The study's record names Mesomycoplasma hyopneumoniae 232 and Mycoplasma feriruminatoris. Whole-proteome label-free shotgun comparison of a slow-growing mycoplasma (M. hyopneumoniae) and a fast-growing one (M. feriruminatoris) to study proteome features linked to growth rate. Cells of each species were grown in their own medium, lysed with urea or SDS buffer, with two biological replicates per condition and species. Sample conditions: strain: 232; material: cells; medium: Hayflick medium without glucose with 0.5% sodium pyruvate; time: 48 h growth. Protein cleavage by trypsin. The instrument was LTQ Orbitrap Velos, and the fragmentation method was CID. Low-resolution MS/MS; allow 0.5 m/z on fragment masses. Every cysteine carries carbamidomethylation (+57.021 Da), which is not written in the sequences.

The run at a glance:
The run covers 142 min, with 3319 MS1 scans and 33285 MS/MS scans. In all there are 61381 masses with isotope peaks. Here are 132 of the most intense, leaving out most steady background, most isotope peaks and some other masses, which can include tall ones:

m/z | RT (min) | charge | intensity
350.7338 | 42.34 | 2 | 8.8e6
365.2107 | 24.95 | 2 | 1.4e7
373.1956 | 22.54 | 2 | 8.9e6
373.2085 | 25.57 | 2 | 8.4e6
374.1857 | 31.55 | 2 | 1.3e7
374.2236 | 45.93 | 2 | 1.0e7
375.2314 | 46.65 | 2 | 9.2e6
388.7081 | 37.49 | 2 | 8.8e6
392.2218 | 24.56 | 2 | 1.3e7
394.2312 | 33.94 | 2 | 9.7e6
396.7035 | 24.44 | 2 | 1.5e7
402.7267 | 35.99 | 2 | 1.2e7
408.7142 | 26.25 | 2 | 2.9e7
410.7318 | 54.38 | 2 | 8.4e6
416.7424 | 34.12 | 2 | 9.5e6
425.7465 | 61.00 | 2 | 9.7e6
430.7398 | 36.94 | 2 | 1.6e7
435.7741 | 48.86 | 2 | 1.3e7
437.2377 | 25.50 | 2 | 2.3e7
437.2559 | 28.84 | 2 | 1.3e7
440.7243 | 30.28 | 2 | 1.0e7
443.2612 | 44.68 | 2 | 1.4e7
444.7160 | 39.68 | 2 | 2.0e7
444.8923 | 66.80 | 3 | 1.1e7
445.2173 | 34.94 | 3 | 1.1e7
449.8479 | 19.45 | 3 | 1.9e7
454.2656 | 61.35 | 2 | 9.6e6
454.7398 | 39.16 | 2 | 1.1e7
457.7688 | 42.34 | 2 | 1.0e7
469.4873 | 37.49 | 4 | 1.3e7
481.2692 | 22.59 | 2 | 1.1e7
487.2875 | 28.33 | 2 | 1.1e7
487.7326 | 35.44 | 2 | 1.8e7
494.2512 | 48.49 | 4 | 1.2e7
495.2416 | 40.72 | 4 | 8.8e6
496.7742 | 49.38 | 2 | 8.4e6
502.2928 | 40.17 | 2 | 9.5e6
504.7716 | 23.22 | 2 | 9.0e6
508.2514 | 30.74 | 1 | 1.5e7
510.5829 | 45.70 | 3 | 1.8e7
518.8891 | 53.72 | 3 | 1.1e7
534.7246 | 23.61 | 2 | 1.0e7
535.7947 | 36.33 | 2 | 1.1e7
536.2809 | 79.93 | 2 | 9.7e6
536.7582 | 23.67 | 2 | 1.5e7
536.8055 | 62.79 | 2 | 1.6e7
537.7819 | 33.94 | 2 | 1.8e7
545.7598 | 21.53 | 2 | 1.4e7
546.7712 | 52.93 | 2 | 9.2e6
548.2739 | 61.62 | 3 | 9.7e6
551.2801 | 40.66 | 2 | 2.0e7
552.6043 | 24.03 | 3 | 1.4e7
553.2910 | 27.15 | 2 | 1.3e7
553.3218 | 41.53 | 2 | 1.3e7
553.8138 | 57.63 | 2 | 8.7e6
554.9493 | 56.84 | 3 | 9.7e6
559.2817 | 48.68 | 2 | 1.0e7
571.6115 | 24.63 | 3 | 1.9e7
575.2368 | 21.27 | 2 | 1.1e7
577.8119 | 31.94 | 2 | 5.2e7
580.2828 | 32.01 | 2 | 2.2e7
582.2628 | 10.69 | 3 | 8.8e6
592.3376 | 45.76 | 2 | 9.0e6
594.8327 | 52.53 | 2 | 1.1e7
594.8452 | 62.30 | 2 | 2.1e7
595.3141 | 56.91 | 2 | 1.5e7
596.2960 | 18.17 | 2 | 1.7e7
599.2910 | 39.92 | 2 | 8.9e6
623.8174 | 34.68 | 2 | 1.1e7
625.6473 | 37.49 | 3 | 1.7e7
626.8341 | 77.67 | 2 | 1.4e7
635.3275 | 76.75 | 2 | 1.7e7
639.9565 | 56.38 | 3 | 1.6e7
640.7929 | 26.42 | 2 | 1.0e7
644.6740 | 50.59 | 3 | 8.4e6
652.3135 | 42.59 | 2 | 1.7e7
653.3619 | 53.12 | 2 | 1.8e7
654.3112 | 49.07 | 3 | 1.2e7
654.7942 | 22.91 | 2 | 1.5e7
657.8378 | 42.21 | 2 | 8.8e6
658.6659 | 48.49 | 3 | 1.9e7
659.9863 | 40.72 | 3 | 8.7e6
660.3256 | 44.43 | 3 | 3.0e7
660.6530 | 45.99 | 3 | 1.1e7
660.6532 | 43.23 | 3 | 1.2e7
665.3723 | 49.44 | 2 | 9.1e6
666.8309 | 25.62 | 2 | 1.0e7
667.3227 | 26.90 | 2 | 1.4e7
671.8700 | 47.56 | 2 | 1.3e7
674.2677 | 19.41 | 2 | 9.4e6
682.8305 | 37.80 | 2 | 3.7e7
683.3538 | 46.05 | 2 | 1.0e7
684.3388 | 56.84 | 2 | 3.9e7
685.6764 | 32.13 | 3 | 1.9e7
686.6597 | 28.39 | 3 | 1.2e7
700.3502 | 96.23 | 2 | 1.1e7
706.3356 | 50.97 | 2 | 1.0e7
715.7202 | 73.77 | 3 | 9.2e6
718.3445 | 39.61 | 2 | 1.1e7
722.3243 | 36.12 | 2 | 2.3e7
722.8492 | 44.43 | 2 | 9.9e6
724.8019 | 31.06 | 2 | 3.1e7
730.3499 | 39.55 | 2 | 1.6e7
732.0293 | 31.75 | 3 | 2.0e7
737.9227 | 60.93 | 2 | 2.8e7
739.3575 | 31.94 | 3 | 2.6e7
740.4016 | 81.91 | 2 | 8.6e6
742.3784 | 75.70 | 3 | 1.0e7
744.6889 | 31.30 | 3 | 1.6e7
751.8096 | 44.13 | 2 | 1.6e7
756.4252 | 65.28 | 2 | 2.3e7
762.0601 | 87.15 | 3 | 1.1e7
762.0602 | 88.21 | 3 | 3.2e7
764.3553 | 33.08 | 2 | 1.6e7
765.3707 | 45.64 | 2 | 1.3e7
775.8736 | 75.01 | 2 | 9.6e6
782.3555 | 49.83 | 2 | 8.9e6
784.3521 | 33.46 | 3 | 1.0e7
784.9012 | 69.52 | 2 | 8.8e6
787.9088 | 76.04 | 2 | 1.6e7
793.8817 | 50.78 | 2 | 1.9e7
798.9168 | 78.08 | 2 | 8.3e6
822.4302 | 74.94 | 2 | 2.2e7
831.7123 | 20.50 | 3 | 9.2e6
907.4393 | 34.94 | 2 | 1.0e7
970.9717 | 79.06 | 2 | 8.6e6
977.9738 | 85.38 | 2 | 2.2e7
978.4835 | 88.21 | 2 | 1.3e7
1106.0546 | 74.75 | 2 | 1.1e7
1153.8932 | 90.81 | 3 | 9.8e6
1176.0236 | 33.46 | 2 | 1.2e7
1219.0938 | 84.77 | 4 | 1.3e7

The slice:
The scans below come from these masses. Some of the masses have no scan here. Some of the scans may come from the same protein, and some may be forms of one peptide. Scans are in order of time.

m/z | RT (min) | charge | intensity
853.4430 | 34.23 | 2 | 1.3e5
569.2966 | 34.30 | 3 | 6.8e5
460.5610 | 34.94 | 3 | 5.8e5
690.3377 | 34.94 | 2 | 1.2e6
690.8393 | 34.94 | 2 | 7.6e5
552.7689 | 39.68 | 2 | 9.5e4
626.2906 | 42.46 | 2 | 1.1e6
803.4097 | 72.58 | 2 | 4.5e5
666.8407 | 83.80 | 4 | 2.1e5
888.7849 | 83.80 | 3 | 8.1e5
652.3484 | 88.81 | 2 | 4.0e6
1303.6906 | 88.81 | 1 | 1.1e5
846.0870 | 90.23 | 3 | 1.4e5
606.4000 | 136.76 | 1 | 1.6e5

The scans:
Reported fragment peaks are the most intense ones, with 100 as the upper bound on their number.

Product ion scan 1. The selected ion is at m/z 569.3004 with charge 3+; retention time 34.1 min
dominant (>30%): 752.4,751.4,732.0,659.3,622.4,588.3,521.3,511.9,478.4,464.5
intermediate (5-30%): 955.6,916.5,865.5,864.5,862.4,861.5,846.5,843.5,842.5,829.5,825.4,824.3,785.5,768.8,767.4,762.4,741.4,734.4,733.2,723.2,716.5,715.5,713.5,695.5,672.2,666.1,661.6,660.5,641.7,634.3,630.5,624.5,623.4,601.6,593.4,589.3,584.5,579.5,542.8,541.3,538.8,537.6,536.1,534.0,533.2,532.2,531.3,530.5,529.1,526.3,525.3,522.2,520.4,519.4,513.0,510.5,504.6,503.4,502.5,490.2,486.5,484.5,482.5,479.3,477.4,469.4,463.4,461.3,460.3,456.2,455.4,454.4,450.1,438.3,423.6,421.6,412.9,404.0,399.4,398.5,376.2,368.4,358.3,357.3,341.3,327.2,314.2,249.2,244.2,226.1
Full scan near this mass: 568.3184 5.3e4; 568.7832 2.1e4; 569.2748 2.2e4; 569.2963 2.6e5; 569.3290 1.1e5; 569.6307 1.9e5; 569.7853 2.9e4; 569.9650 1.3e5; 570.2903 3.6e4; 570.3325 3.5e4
Explained peaks: {"244.2": "y2", "327.2": "b3", "341.3": "y3-NH3", "357.3": "b6 2+", "358.3": "y3", "438.3": "b4-NH3", "455.4": "b4", "478.4": "b8 2+", "521.3": "y4", "522.2": "y4 M+1", "542.8": "b9 2+", "584.5": "b5 or b10-H2O 2+", "593.4": "b10 2+", "622.4": "y5", "623.4": "y5 M+1", "695.5": "b6-H2O", "713.5": "b6", "732.0": "b12 2+", "751.4": "y6", "752.4": "y6 M+1", "842.5": "b7", "843.5": "b7 M+1", "846.5": "y7-H2O", "864.5": "y7", "865.5": "y7 M+1", "955.6": "b8"}
Proposed sequence: AVRKEEELETYNPK [0.90]

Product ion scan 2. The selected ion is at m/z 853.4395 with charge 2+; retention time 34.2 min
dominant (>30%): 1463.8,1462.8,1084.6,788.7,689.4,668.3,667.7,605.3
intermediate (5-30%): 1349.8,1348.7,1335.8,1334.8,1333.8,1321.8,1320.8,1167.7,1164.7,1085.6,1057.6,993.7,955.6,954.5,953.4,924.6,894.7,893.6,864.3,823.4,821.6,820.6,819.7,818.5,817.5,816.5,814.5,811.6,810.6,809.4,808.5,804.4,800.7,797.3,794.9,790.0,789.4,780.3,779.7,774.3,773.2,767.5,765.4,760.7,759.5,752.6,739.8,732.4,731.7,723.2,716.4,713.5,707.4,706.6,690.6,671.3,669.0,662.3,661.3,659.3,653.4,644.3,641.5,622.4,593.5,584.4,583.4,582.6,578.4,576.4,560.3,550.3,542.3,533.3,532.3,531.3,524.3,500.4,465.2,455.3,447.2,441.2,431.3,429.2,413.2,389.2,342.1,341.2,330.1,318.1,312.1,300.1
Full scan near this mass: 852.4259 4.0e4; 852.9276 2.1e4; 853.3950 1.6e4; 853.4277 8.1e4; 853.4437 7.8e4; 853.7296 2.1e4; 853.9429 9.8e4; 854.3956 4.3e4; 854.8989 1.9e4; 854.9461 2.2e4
Same neutral mass as scan 1, at another charge and at about the same time. Recurring here: that scan's b4, b6, b8, b10 2+ and y5.
Explained peaks: {"341.2": "y3-NH3", "455.3": "b4", "584.4": "b5", "593.5": "b10 2+", "605.3": "y5-NH3", "622.4": "y5", "713.5": "b6", "759.5": "y12-H2O 2+", "814.5": "a7", "955.6": "b8", "993.7": "y8", "1084.6": "b9", "1085.6": "b9 M+1", "1167.7": "b10-H2O", "1348.7": "b11", "1349.8": "b11 M+1", "1462.8": "b12", "1463.8": "b12 M+1"}
Proposed sequence: AVRKEEELETYNPK [0.99]

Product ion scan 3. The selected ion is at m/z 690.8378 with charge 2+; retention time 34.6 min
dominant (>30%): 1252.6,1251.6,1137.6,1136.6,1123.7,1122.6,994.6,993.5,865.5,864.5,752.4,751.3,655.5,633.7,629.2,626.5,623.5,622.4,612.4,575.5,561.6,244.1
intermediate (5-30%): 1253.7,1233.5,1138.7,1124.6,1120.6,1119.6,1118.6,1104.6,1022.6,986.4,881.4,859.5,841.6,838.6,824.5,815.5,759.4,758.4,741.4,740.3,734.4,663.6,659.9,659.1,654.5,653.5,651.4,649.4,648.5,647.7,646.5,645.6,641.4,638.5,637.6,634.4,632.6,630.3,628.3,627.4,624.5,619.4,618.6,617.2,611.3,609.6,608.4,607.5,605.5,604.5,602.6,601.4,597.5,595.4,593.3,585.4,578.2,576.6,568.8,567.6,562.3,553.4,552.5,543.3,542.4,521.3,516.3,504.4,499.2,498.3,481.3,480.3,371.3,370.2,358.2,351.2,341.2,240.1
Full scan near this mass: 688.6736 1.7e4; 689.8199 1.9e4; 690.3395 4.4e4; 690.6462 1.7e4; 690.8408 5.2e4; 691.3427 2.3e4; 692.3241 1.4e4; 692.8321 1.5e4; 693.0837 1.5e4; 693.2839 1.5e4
Explained peaks: {"240.1": "b2-H2O", "244.1": "y2", "341.2": "y3-NH3", "358.2": "y3", "370.2": "b3-NH3", "498.3": "b4-H2O", "516.3": "b4", "521.3": "y4", "611.3": "b5-H2O", "622.4": "y5", "623.5": "y5 M+1", "626.5": "y10 2+", "629.2": "b5", "630.3": "b5 M+1", "740.3": "b6-H2O", "751.3": "y6", "752.4": "y6 M+1", "758.4": "b6", "759.4": "b6 M+1", "859.5": "b7", "864.5": "y7", "865.5": "y7 M+1", "993.5": "y8", "994.6": "y8 M+1", "1122.6": "y9", "1123.7": "y9 M+1", "1136.6": "b9", "1137.6": "b9 M+1", "1233.5": "b10", "1251.6": "y10", "1252.6": "y10 M+1"}
Proposed sequence: KEEELETYNPK via the M+1 peak [0.99]

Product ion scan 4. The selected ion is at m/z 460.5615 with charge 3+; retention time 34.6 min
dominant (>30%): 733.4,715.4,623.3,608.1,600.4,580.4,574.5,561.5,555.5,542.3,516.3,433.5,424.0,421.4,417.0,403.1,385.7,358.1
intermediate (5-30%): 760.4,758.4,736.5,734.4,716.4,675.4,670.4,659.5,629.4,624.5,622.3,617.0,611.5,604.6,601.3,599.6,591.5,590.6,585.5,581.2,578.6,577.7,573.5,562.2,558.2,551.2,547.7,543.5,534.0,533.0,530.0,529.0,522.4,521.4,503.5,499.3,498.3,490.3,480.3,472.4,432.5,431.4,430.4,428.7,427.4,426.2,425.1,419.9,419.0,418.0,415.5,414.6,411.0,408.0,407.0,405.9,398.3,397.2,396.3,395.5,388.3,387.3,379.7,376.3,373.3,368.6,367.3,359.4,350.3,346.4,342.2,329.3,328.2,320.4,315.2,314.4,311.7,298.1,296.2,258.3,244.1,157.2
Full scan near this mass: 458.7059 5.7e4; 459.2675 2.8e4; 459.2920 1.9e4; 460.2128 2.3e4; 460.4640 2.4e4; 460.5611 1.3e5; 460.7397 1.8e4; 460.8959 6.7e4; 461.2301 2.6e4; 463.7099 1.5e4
Relative to scan 2, the neutral mass is about 326.20 Da lighter. The peaks in common include that scan's y5. Moved by the same mass, divided by the ion's charge: scan 2's b5 to 258.3 (b2 here), b6 to 387.3 (b3 here), b8 to 629.4 (b5 here), b9 to 758.4 (b6 here), b10 2+ to 430.4 (b7 2+ here).
Explained peaks: {"244.1": "y2", "258.3": "b2", "311.7": "y5 2+", "358.1": "y3", "376.3": "y6 2+", "387.3": "b3", "430.4": "b7 2+", "498.3": "b4-H2O", "516.3": "b4", "521.4": "y4", "622.3": "y5", "629.4": "b5", "758.4": "b6"}
Proposed sequence: KEEELETYNPK [0.99]

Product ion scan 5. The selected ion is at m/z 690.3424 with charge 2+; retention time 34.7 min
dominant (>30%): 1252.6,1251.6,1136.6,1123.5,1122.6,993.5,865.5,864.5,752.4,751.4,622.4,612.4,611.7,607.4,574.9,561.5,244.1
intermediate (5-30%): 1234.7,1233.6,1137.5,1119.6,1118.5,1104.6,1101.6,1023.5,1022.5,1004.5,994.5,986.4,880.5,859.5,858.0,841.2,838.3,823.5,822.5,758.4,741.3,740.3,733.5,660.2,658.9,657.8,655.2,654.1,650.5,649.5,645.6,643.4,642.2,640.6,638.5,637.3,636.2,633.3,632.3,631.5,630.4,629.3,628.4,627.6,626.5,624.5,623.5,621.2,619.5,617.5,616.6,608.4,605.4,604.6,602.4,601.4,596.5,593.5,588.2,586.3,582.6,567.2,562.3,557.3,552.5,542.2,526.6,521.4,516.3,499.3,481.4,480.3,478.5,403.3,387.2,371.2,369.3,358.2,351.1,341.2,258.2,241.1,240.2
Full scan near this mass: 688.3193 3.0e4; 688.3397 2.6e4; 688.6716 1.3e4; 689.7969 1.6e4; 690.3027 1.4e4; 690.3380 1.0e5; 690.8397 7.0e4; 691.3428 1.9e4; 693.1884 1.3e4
The same neutral mass as scan 4, at another charge and at about the same time. The peaks in common include that scan's b3, b4, b5, b6, y2, y3, y4 and y5.
Explained peaks: {"240.2": "b2-H2O", "241.1": "b2-NH3", "244.1": "y2", "258.2": "b2", "341.2": "y3-NH3", "358.2": "y3", "369.3": "b3-H2O", "387.2": "b3", "499.3": "b4-NH3", "516.3": "b4", "521.4": "y4", "622.4": "y5", "623.5": "y5 M+1", "626.5": "y10 2+", "629.3": "b5", "630.4": "b5 M+1", "740.3": "b6-H2O", "751.4": "y6", "752.4": "y6 M+1", "758.4": "b6", "864.5": "y7", "865.5": "y7 M+1", "993.5": "y8", "994.5": "y8 M+1", "1004.5": "b8-H2O", "1022.5": "b8", "1023.5": "b8 M+1", "1118.5": "b9-H2O", "1122.6": "y9", "1123.5": "y9 M+1", "1136.6": "b9", "1137.5": "b9 M+1", "1233.6": "b10", "1234.7": "b10 M+1", "1251.6": "y10", "1252.6": "y10 M+1"}
Proposed sequence: KEEELETYNPK [0.90]

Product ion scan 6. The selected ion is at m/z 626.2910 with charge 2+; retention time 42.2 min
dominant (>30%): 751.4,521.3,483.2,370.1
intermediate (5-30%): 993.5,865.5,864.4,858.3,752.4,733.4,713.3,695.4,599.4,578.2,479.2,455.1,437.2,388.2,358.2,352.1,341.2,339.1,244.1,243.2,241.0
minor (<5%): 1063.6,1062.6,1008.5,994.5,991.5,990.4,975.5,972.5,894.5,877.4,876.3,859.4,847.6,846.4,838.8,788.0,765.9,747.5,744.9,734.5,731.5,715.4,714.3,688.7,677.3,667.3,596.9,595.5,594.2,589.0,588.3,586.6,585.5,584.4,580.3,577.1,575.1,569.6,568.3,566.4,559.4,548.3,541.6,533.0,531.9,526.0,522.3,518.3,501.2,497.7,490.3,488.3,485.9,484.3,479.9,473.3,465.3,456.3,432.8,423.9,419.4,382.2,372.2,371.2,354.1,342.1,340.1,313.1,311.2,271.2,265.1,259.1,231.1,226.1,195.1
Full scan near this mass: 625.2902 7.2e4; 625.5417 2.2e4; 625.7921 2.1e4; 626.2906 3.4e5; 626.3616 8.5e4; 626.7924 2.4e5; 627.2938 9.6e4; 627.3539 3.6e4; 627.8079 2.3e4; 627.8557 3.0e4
Relative to scan 4, the neutral mass is about 128.10 Da lighter. Recurring here: scan 4's y2, y3 and y4. Moved by the same mass: scan 4's b3 to 259.1 (b2 here), b4 to 388.2 (b3 here), b5 to 501.2 (b4 here).
Explained peaks: {"226.1": "y2-H2O", "231.1": "a2", "241.0": "b2-H2O", "244.1": "y2", "259.1": "b2", "341.2": "y3-NH3", "358.2": "y3", "370.1": "b3-H2O", "371.2": "b3-H2O M+1", "388.2": "b3", "483.2": "b4-H2O", "484.3": "b4-H2O M+1", "501.2": "b4", "521.3": "y4", "522.3": "y4 M+1", "713.3": "b6-H2O", "714.3": "b6-H2O M+1", "733.4": "y6-H2O", "734.5": "y6-H2O M+1", "751.4": "y6", "752.4": "y6 M+1", "846.4": "y7-H2O", "847.6": "y7-H2O M+1", "864.4": "y7", "865.5": "y7 M+1", "876.3": "b7-H2O", "877.4": "b7-H2O M+1", "990.4": "b8-H2O", "993.5": "y8", "994.5": "y8 M+1", "1008.5": "b8"}
Proposed sequence: EEELETYNPK [0.99]

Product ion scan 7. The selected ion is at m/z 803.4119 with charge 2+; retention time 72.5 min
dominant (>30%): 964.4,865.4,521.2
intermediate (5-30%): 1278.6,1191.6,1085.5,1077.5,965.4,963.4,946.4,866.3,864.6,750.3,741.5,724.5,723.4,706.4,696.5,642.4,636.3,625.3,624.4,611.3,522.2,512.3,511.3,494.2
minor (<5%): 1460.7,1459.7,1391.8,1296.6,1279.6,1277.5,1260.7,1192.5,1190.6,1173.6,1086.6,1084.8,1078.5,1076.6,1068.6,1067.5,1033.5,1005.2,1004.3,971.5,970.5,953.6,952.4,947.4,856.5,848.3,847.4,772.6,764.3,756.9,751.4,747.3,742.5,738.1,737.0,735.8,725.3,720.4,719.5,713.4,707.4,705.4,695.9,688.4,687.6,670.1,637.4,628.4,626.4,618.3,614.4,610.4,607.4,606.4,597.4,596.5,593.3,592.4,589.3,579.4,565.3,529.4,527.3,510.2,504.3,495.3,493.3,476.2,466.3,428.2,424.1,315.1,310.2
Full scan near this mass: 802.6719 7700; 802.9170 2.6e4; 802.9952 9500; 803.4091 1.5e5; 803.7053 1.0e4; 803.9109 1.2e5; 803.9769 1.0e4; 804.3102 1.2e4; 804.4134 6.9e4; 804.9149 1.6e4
Explained peaks: {"511.3": "b5-H2O", "512.3": "b5-NH3", "521.2": "y4", "522.2": "y4 M+1", "529.4": "b5", "596.5": "y10 2+", "624.4": "b6-H2O", "625.3": "b6-NH3", "626.4": "b6-NH3 M+1", "636.3": "y5", "637.4": "y5 M+1", "642.4": "b6", "713.4": "a7", "723.4": "b7-H2O", "741.5": "b7", "742.5": "b7 M+1", "750.3": "y6", "751.4": "y6 M+1", "847.4": "y7-H2O", "848.3": "y7-NH3", "856.5": "b8", "865.4": "y7", "866.3": "y7 M+1", "946.4": "y8-H2O", "964.4": "y8", "965.4": "y8 M+1", "970.5": "b9", "971.5": "b9 M+1", "1067.5": "b10-H2O", "1068.6": "b10-NH3", "1077.5": "y9", "1078.5": "y9 M+1", "1085.5": "b10", "1086.6": "b10 M+1", "1191.6": "y10", "1192.5": "y10 M+1", "1278.6": "y11", "1296.6": "b12", "1391.8": "y12", "1459.7": "b13"}
Proposed sequence: LTLSNLVN[+0.9840]NDPNYK [0.60] / LTLSNLVNN[+0.9840]DPNYK [0.40]
The site of the modification is ambiguous.

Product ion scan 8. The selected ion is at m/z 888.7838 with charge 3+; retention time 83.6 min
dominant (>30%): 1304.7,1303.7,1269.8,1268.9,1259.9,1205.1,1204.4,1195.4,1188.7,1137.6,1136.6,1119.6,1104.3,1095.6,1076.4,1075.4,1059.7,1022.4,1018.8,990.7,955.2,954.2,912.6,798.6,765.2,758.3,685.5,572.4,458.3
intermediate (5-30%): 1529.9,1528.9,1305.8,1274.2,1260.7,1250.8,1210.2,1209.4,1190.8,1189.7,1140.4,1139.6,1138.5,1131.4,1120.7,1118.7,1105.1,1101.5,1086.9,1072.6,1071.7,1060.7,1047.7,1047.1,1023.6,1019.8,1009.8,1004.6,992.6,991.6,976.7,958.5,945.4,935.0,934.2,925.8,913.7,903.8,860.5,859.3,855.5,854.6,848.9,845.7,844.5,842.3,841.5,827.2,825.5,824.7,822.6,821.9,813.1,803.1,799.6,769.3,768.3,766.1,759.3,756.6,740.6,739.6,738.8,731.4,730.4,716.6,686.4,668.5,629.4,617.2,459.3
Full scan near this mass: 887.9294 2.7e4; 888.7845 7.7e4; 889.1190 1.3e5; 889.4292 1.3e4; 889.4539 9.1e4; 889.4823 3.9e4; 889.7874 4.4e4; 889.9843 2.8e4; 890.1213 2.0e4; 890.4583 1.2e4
Relative to scan 5, the neutral mass is about 1284.66 Da heavier. The peaks in common include that scan's b5, b6, b8 and b9. Shifted by that mass, divided by the ion's charge: that scan's y2 to 1528.9 (y13 here), y10 2+ to 1268.9 (y21 2+ here).
Explained peaks: {"458.3": "y4", "459.3": "y4 M+1", "572.4": "y5", "629.4": "b5", "685.5": "y6", "686.4": "y6 M+1", "716.6": "y12 2+", "738.8": "b12 2+", "758.3": "b6", "759.3": "b6 M+1", "765.2": "y13 2+", "798.6": "y7", "799.6": "y7 M+1", "821.9": "y14 2+", "903.8": "y15 2+", "912.6": "y8", "913.7": "y8 M+1", "934.2": "b15 2+", "954.2": "y16 2+", "990.7": "b16 2+", "1018.8": "y17 2+", "1022.4": "b8", "1047.1": "b17 2+", "1059.7": "y9", "1060.7": "y9 M+1", "1075.4": "y18 2+", "1104.3": "b18 2+", "1136.6": "b9", "1137.6": "b9 M+1", "1139.6": "y19 2+", "1188.7": "y10", "1189.7": "y10 M+1", "1204.4": "y20 2+", "1209.4": "b20 2+", "1250.8": "b21-H2O 2+", "1259.9": "b21 2+", "1268.9": "y21 2+", "1303.7": "y11", "1304.7": "y11 M+1", "1528.9": "y13", "1529.9": "y13 M+1"}
Proposed sequence: KEEELETYNPKDEFNILNPLTK [0.99]

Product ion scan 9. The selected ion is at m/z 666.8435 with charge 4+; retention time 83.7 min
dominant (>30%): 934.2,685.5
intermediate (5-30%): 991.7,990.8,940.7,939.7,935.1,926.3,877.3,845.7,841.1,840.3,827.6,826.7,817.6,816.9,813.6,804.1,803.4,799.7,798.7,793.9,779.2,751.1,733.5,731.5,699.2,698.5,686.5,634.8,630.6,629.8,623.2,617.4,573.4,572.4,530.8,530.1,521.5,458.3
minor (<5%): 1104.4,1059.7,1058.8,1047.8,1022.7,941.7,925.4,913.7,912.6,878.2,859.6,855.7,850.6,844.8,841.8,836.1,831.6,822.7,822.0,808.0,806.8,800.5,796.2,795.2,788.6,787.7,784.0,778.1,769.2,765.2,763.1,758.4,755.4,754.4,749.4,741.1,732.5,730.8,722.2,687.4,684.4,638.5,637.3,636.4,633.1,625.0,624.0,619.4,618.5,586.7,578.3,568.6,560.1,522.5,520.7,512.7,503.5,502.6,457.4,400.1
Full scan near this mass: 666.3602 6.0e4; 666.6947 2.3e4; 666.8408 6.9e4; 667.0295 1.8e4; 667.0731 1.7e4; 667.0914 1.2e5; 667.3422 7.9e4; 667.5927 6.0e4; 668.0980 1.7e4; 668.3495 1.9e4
Same neutral mass as scan 8, in a different charge state and at about the same time. Shared peaks include that scan's b6, b15 2+, b16 2+, y4, y5, y6 and y8.
Explained peaks: {"458.3": "y4", "572.4": "y5", "573.4": "y5 M+1", "685.5": "y6", "686.5": "y6 M+1", "698.5": "b17 3+", "758.4": "b6", "840.3": "b21 3+ or y21-H2O 3+", "859.6": "b7", "877.3": "b14 2+", "912.6": "y8", "934.2": "b15 2+", "990.8": "b16 2+"}
Proposed sequence: KEEELETYNPKDEFNILNPLTK [0.99]

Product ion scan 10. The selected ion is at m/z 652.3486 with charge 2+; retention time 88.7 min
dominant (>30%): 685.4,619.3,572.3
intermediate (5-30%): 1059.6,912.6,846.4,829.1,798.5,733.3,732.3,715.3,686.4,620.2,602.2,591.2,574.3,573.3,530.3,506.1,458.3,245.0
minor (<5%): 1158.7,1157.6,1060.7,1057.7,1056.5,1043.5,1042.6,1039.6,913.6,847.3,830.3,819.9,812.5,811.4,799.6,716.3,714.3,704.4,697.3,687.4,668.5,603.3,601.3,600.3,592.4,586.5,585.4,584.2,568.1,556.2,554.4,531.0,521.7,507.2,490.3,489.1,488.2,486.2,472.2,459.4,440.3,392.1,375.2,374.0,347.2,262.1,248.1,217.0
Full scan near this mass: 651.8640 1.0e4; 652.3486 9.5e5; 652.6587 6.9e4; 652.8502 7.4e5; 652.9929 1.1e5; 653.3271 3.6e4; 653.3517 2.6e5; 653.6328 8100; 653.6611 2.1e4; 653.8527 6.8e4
Compared with scan 8, this peptide measures about 1360.65 Da lighter. Shared peaks include that scan's y4, y5, y6, y7, y8 and y9.
Explained peaks: {"245.0": "b2", "248.1": "y2", "392.1": "b3", "458.3": "y4", "459.4": "y4 M+1", "489.1": "b4-NH3", "506.1": "b4", "507.2": "b4 M+1", "530.3": "y9 2+", "554.4": "y5-H2O", "572.3": "y5", "573.3": "y5 M+1", "602.2": "b5-NH3", "603.3": "b5-NH3 M+1", "619.3": "b5", "620.2": "b5 M+1", "685.4": "y6", "686.4": "y6 M+1", "714.3": "b6-H2O", "715.3": "b6-NH3", "716.3": "b6-NH3 M+1", "732.3": "b6", "733.3": "b6 M+1", "798.5": "y7", "799.6": "y7 M+1", "846.4": "b7", "847.3": "b7 M+1", "912.6": "y8", "913.6": "y8 M+1", "1042.6": "y9-NH3", "1043.5": "y9-NH3 M+1", "1056.5": "b9", "1057.7": "b9 M+1", "1059.6": "y9", "1060.7": "y9 M+1", "1157.6": "b10", "1158.7": "b10 M+1"}
Proposed sequence: DEFNILNPLTK [0.99]

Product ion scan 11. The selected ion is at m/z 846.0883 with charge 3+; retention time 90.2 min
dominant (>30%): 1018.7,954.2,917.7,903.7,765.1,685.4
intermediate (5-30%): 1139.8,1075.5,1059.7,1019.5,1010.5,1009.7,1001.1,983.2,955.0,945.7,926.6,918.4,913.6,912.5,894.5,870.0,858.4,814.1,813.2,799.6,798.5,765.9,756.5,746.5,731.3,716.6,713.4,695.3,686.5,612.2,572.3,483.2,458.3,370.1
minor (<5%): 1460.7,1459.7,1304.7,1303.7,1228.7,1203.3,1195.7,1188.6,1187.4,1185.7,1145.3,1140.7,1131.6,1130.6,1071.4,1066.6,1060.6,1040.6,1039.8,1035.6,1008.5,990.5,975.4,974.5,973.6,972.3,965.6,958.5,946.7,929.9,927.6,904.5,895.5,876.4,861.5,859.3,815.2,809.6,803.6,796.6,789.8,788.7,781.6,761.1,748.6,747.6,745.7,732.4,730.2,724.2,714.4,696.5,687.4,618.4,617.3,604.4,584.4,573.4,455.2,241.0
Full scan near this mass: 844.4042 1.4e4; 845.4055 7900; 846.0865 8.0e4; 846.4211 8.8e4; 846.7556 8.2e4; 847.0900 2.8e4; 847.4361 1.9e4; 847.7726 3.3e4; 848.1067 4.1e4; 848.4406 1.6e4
Compared with scan 8, this peptide measures about 128.09 Da lighter. The peaks in common include scan 8's y11, y12 2+, y13 2+, y15 2+, y16 2+, y17 2+, y18 2+ and y19 2+. Moved by the same mass, divided by the ion's charge: scan 8's b15 2+ to 870.0 (b14 2+ here), b16 2+ to 926.6 (b15 2+ here), b17 2+ to 983.2 (b16 2+ here).
Explained peaks: {"241.0": "b2-H2O", "370.1": "b3-H2O", "458.3": "y4", "483.2": "b4-H2O", "572.3": "y5", "573.4": "y5 M+1", "612.2": "b5-H2O", "617.3": "b10 2+", "685.4": "y6", "686.5": "y6 M+1", "713.4": "b6-H2O", "714.4": "b6-H2O M+1", "716.6": "y12 2+", "731.3": "b6", "732.4": "b6 M+1", "765.1": "y13 2+", "798.5": "y7", "799.6": "y7 M+1", "813.2": "b13 2+ or y14-H2O 2+", "870.0": "b14 2+", "876.4": "b7-H2O", "903.7": "y15 2+", "912.5": "y8", "913.6": "y8 M+1", "917.7": "b15-H2O 2+", "926.6": "b15 2+", "954.2": "y16 2+", "983.2": "b16 2+", "1009.7": "y17-H2O 2+", "1018.7": "y17 2+", "1059.7": "y9", "1060.6": "y9 M+1", "1075.5": "y18 2+", "1139.8": "y19 2+", "1303.7": "y11", "1304.7": "y11 M+1"}
Proposed sequence: EEELETYNPKDEFNILNPLTK [0.99]

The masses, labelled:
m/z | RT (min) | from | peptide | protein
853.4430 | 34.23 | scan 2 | AVRKEEELETYNPK | mhp493
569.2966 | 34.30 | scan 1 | AVRKEEELETYNPK | mhp493
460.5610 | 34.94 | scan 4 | KEEELETYNPK | mhp493
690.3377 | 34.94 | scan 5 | KEEELETYNPK | mhp493
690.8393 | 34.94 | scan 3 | KEEELETYNPK via the M+1 peak | mhp493
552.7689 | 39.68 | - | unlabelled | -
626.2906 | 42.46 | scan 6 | EEELETYNPK | mhp493
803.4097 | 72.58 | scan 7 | LTLSNLVN[+0.9840]NDPNYK (site uncertain) | mhp493
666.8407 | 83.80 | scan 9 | KEEELETYNPKDEFNILNPLTK | mhp493
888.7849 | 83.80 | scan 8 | KEEELETYNPKDEFNILNPLTK | mhp493
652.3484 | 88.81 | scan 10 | DEFNILNPLTK | mhp493
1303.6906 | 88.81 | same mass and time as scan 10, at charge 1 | DEFNILNPLTK | mhp493
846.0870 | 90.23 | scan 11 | EEELETYNPKDEFNILNPLTK | mhp493
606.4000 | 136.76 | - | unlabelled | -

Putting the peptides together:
- Scans 1, 2, 3, 4, 5, 6, 7, 8, 9, 10 and 11: 7 peptides of Uncharacterized protein (mhp493, Q600G2, Mesomycoplasma hyopneumoniae). These scans cover residues 1275-1299 and 1303-1316 of its 1879 residues.